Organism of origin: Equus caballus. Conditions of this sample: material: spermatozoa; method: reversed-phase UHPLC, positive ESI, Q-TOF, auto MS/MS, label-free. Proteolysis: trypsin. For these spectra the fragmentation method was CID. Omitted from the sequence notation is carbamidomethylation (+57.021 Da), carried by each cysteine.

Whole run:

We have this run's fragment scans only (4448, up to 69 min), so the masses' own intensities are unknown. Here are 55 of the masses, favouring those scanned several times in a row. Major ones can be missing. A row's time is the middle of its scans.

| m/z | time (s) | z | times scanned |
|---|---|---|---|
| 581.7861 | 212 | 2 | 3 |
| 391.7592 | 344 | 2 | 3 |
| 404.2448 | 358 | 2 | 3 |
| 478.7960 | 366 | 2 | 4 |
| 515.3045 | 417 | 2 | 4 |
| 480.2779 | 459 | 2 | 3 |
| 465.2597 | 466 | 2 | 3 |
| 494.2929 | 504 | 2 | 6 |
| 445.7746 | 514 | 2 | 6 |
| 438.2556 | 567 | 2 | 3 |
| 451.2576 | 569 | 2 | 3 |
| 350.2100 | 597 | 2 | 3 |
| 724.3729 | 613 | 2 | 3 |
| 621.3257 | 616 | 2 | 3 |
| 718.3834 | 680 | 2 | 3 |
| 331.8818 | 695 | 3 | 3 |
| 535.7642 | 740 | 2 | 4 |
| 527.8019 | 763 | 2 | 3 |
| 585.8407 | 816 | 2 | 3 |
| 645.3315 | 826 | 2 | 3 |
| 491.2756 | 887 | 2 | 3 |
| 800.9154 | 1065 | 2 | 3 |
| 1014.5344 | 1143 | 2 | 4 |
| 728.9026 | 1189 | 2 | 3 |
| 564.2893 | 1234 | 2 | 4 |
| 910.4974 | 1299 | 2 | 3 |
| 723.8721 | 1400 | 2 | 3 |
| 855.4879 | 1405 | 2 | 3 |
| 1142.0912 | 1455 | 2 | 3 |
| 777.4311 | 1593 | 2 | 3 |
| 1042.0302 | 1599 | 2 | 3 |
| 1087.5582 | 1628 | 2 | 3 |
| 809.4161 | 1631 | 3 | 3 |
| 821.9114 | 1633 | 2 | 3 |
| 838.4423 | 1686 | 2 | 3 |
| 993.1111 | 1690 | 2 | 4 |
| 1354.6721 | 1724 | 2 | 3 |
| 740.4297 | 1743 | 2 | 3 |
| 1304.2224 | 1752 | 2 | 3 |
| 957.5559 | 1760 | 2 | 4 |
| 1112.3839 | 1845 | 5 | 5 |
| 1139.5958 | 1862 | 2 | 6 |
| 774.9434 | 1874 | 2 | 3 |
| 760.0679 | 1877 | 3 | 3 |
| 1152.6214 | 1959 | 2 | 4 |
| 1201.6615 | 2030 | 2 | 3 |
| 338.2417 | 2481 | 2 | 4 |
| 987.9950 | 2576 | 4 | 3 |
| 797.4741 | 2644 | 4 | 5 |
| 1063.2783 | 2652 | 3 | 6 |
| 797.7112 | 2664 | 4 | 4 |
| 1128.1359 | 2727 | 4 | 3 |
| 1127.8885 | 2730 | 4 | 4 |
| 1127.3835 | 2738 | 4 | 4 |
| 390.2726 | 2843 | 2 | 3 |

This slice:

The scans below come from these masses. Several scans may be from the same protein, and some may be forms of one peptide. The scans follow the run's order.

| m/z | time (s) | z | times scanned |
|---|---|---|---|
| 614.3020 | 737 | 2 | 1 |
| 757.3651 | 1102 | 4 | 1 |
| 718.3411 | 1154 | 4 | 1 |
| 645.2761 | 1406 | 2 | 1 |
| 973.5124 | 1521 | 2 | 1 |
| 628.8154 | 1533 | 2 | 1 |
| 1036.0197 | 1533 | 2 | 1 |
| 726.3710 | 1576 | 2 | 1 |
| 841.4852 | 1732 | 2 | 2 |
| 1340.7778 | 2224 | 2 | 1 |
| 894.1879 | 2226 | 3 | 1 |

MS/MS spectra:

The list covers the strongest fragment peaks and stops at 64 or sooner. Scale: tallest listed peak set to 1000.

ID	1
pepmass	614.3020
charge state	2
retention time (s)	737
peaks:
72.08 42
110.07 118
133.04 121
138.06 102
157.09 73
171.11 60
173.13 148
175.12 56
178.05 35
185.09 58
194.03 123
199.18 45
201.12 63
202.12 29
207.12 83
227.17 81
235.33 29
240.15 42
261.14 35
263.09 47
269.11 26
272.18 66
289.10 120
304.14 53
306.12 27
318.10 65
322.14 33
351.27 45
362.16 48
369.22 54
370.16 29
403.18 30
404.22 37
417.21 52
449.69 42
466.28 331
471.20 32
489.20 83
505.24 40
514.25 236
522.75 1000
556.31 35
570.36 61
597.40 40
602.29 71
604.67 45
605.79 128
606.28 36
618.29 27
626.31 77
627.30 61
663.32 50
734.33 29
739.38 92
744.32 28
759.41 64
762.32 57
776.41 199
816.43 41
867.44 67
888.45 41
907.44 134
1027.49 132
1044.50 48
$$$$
What it could be:
- TVCQICPPPR (very strong)
Protein: Cilia and flagella associated protein 77 (CFAP77, A0A5F5PX75)
Fragment annotation:
72.08 imm. V
133.04 imm. C(cam)
173.13 a2
175.12 y1
201.12 b2
272.18 y2
369.22 y3
466.28 y4
471.20 b4-H2O
514.25 y8^2+
602.29 b5
605.79 prec-NH3^2+
626.31 y5
734.33 a6
739.38 y6
744.32 b6-H2O
762.32 b6
867.44 y7
1027.49 y8

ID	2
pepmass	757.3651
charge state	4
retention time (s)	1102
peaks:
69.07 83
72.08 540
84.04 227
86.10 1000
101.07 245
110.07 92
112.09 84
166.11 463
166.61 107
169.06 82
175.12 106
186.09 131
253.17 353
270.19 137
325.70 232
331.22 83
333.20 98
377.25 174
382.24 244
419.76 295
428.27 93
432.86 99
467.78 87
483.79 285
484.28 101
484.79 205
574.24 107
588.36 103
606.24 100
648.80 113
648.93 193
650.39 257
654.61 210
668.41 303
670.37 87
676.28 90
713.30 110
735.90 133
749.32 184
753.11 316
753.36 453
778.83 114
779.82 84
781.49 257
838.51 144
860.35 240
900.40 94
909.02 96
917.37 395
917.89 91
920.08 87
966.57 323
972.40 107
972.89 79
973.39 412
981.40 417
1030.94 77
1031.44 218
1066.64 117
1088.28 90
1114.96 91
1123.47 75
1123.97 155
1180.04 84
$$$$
What it could be:
- IRPITSIGQVQNYMEHHCNNSTDRR (very strong)
Protein: Sperm acrosome associated 9 (SPACA9, A0A5F5Q2M0)
Fragment annotation:
72.08 imm. V
84.04 imm. E-H2O
86.10 imm. L/I
101.07 imm. Q
110.07 imm. H
112.09 imm. R-NH3
166.11 y2^2+
175.12 y1
186.09 GQ internal
253.17 b2-NH3
270.19 b2
325.70 b6-H2O^2+
331.22 y2
382.24 b7-H2O^2+
419.76 b8^2+
432.86 y10^3+
483.79 b9^2+
650.39 b6-H2O
654.61 y15^3+
668.41 b6
713.30 y11^2+
735.90 b13^2+
749.32 y18^3+
753.11 prec-NH3^4+
753.36 prec-NH3^4+ iso1
778.83 y12^2+
781.49 b7
838.51 b8
860.35 y13^2+
917.37 y14^2+
966.57 b9
972.40 y15-H2O^2+
972.89 y15-NH3^2+
981.40 y15^2+
1030.94 y16^2+
1114.96 y18-NH3^2+
1123.47 y18^2+
1123.97 y18^2+ iso1

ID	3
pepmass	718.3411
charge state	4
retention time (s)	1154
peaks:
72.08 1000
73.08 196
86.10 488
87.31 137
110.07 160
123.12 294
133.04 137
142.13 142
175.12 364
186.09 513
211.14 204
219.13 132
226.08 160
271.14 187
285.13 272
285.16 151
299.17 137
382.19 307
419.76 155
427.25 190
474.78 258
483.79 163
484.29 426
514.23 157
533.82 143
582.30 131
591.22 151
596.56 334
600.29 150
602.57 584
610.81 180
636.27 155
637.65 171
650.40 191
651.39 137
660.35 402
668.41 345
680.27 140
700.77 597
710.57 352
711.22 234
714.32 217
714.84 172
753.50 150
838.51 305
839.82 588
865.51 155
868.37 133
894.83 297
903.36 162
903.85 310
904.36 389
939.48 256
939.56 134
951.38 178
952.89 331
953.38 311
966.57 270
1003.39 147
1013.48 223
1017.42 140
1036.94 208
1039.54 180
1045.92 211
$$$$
Compared with scan 2, the neutral mass is about 156.10 Da lighter. The peaks in common include that scan's b6, b8, b8^2+, b9, b9^2+ and y1. Moved by the same mass, divided by the ion's charge: scan 2's y12^2+ to 700.77 (y11^2+ here), y15^2+ to 903.36 (y14^2+ here), y15^3+ to 602.57 (y14^3+ here), y16^2+ to 952.89 (y15^2+ here).
What it could be:
- IRPITSIGQVQNYMEHHCNNSTDR (strong)
Protein: Sperm acrosome associated 9 (SPACA9, A0A5F5Q2M0)
Fragment annotation:
72.08 imm. V
73.08 imm. V iso1
86.10 imm. L/I
110.07 imm. H
133.04 imm. C(cam)
175.12 y1
299.17 IGQ internal
419.76 b8^2+
474.78 b9-H2O^2+
483.79 b9^2+
602.57 y14^3+
650.40 b6-H2O
651.39 b6-NH3
668.41 b6
700.77 y11^2+
838.51 b8
894.83 y14-NH3^2+
903.36 y14^2+
903.85 y14^2+ iso1
904.36 y14^2+ iso2
952.89 y15^2+
966.57 b9
1003.39 y8

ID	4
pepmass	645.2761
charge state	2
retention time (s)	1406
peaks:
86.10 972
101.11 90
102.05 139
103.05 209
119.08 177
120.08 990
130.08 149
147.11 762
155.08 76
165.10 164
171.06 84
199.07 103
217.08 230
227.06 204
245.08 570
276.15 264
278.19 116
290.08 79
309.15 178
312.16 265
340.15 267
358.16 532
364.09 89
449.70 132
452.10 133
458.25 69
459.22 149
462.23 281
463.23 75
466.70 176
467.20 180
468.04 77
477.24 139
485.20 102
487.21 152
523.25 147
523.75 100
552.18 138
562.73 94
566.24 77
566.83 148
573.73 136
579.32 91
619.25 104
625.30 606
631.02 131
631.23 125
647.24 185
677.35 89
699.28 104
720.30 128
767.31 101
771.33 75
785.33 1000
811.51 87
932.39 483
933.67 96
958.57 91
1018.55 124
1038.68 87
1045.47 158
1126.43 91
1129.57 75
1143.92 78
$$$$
What it could be:
- EDLFCYWEK (very strong)
Protein: Golgi associated RAB2B interactor family member 3 (GARIN3, A0A9L0SY79)
Fragment annotation:
86.10 imm. L/I
101.11 imm. K
120.08 imm. F
130.08 y1-NH3
147.11 y1
217.08 a2
227.06 b2-H2O
245.08 b2
276.15 y2
340.15 b3-H2O
358.16 b3
462.23 y3
466.70 y6^2+
467.20 y6^2+ iso1
487.21 b4-H2O
523.25 y7^2+
625.30 y4
647.24 b5-H2O
767.31 y5-H2O
785.33 y5
932.39 y6
1045.47 y7

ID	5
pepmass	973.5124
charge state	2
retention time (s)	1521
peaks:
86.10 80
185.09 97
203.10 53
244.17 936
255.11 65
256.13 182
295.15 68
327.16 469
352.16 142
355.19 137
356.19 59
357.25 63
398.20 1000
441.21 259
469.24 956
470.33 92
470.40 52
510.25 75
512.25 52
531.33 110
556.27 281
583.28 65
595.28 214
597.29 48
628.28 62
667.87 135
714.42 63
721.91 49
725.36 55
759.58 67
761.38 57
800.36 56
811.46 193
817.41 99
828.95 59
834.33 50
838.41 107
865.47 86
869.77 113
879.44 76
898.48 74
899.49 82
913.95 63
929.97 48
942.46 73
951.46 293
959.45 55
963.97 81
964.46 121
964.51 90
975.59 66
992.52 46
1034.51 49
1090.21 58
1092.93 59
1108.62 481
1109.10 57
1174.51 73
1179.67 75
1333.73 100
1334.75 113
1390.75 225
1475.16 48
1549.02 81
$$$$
What it could be:
- [+42.0106]-AAAAAASGPGAPLSPDELLPK (very strong)
Protein: Mitochondrial import receptor subunit TOM22 homolog (TOMM22, A0A3Q2LEX1)
Fragment annotation:
86.10 imm. L/I
185.09 b2
244.17 y2
256.13 b3
327.16 b4
357.25 y3
398.20 b5
469.24 b6
470.33 y4
510.25 PLSPD internal
556.27 b7
595.28 b8-H2O
811.46 y7
838.41 b11
898.48 y8
899.49 y8 iso1
964.51 prec-H2O^2+
1108.62 y10
1179.67 y11
1333.73 y13
1390.75 y14

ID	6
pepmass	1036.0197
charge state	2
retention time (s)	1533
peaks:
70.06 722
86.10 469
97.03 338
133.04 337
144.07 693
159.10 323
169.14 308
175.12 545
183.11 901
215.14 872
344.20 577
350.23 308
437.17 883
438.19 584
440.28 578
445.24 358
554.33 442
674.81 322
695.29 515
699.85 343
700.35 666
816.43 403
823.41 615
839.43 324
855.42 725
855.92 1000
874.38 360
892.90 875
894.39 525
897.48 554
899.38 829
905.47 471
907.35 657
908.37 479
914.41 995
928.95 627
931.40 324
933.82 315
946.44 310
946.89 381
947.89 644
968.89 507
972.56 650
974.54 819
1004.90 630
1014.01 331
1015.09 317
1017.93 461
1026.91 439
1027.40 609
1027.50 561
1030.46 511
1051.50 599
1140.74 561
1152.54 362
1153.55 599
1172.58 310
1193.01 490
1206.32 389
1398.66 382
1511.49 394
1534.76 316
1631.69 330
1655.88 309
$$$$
What it could be:
- ITFPVDFVTADKFEENAK (strong)
Protein: Phosphoglycerate kinase 2 (PGK2, Q8MIF7)
Fragment annotation:
70.06 imm. P
86.10 imm. L/I
215.14 b2
344.20 b3-H2O
699.85 y12^2+
855.42 y15^2+
855.92 y15^2+ iso1
928.95 y16^2+
1027.50 prec-NH3^2+
1051.50 y9
1152.54 y10

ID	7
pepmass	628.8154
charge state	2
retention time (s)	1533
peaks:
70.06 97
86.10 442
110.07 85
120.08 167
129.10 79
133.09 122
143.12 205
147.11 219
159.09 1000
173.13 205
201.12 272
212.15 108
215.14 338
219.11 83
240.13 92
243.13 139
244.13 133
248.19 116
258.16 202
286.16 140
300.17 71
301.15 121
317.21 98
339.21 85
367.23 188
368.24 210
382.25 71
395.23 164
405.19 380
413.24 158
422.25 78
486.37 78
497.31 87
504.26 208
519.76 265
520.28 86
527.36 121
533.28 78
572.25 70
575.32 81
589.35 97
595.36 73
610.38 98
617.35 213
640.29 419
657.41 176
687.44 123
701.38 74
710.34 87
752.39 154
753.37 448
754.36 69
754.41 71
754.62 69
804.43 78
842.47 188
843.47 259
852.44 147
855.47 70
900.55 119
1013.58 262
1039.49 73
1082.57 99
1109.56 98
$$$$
What it could be:
- FAWVLGMNYR (very strong)
Protein: Ciliary microtubule inner protein 2A (CIMIP2A, F6ZE89)
Fragment annotation:
86.10 imm. L/I
120.08 imm. F
159.09 imm. W
219.11 b2
405.19 b3
504.26 b4
519.76 y8^2+
589.35 a5
617.35 b5
640.29 y5
753.37 y6
852.44 y7
1109.56 y9

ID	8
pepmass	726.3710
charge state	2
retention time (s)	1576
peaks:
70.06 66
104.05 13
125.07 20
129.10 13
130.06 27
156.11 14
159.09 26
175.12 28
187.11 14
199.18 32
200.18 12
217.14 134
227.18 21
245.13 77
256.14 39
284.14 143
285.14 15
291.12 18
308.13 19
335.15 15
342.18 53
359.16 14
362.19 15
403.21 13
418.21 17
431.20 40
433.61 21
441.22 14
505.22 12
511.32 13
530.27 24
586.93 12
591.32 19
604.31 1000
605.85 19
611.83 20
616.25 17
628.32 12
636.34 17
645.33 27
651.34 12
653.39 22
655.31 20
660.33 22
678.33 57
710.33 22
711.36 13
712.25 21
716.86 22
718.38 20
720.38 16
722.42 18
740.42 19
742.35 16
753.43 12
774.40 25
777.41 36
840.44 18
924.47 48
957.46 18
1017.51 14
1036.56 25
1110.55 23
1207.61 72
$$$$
What it could be:
- MIPWFVSDTTVR (very strong)
Protein: Sugar phosphate phosphatase (ARMT1, F6UY34)
Fragment annotation:
70.06 imm. P
104.05 imm. M
159.09 imm. W
175.12 y1
187.11 VS internal
217.14 a2
245.13 b2
256.14 PW-CO internal
284.14 PW internal
342.18 b3
431.20 PWF internal
591.32 y5
604.31 y10^2+
660.33 y6-H2O
678.33 y6
774.40 b6
777.41 y7
924.47 y8
1110.55 y9
1207.61 y10

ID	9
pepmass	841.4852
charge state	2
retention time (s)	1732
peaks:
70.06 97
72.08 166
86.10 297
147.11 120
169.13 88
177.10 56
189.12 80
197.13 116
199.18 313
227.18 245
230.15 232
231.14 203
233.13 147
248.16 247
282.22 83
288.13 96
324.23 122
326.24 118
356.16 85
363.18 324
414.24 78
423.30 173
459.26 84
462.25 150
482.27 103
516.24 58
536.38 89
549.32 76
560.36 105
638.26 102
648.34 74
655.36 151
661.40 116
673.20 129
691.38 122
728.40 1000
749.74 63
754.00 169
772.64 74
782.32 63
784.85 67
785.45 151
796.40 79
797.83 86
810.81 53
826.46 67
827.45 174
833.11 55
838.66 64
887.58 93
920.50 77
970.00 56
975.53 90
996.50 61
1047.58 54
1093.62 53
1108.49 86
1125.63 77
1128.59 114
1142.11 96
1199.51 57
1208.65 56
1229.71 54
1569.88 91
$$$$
What it could be:
- LLPVLIHTFWVDTK (very strong)
Protein: Metaxin-1 (MTX1, F7DLU0)
Fragment annotation:
70.06 imm. P
72.08 imm. V
86.10 imm. L/I
147.11 y1
169.13 PV-CO internal
197.13 PV internal
199.18 a2
227.18 b2
230.15 y2-H2O
231.14 y2-NH3
248.16 y2
326.24 VLI internal
363.18 y3
423.30 b4
462.25 y4
536.38 b5
648.34 y5
661.40 PVLIHT internal
728.40 y12^2+
887.58 b8
1128.59 y9-H2O

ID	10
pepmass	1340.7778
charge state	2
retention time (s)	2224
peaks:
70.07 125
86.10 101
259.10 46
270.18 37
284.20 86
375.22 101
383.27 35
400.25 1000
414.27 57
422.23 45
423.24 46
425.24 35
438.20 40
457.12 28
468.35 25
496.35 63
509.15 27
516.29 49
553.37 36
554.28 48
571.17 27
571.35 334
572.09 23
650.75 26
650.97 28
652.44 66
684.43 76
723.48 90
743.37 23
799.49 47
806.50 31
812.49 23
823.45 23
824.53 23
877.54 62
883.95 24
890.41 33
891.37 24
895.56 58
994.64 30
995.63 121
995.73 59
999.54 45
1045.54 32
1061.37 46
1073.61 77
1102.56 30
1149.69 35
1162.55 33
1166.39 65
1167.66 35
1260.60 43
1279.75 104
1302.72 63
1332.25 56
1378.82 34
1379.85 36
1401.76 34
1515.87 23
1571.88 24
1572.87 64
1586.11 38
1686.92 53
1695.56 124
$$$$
What it could be:
- VVALIGVATAVDGLVTQFNQLPVEVK (strong)
Protein: Palmitoyl-protein thioesterase ABHD10, mitochondrial (ABHD10, F6ZNA7)
Fragment annotation:
70.07 imm. P
86.10 imm. L/I
270.18 b3
284.20 VAL internal
375.22 y3
383.27 b4
425.24 PVEV internal
468.35 a5
496.35 b5
553.37 b6
571.35 y5
652.44 b7
684.43 y6
723.48 b8
806.50 b9-H2O
812.49 y7
824.53 b9
877.54 b10-H2O
895.56 b10
994.64 b11
1073.61 y9
1279.75 b14
1302.72 y11
1332.25 prec-NH3^2+
1378.82 b15
1401.76 y12
1571.88 y14
1686.92 y15

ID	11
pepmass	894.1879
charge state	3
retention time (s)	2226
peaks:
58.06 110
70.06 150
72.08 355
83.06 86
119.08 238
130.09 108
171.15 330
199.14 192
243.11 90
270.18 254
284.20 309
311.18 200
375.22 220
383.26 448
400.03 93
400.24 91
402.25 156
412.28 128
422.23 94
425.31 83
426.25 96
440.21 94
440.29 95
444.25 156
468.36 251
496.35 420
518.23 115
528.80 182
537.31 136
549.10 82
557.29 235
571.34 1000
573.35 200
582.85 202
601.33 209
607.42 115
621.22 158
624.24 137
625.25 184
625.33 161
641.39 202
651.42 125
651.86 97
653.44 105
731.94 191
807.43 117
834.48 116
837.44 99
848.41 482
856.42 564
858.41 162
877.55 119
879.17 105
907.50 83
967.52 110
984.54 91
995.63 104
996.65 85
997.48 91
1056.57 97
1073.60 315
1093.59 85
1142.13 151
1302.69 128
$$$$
The same neutral mass as scan 10, at another charge and at about the same time. Shared peaks include scan 10's b3, b4, b5, y3, y5, y9 and y11.
What it could be:
- VVALIGVATAVDGLVTQFNQLPVEVK (strong)
Protein: Palmitoyl-protein thioesterase ABHD10, mitochondrial (ABHD10, F6ZNA7)
Fragment annotation:
70.06 imm. P
72.08 imm. V
130.09 y1-NH3
171.15 a2
199.14 b2
243.11 NQ internal
270.18 b3
284.20 VAL internal
375.22 y3
383.26 b4
468.36 a5
496.35 b5
518.23 QFNQ internal
528.80 y9-NH3^2+
537.31 y9^2+
571.34 y5
601.33 y10^2+
651.86 y11^2+
877.55 b10-H2O
1056.57 y9-NH3
1073.60 y9
1302.69 y11

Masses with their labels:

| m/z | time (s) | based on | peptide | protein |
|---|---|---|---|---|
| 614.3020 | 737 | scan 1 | TVCQICPPPR | CFAP77 |
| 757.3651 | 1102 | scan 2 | IRPITSIGQVQNYMEHHCNNSTDRR | SPACA9 |
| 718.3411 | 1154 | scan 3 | IRPITSIGQVQNYMEHHCNNSTDR | SPACA9 |
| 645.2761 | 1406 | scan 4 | EDLFCYWEK | GARIN3 |
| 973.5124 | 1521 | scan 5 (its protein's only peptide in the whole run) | [+42.0106]-AAAAAASGPGAPLSPDELLPK | TOMM22 (rests on one peptide) |
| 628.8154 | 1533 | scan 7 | FAWVLGMNYR | CIMIP2A |
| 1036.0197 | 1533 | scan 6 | ITFPVDFVTADKFEENAK | PGK2 |
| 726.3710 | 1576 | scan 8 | MIPWFVSDTTVR | ARMT1 |
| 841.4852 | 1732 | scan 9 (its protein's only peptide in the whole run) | LLPVLIHTFWVDTK | MTX1 (rests on one peptide) |
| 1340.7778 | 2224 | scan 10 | VVALIGVATAVDGLVTQFNQLPVEVK | ABHD10 |
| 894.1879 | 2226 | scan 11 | VVALIGVATAVDGLVTQFNQLPVEVK | ABHD10 |

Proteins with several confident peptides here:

- Scans 2 and 3: 2 peptides of Sperm acrosome associated 9 (SPACA9, A0A5F5Q2M0). These scans cover residues 40-64 of its 168 residues.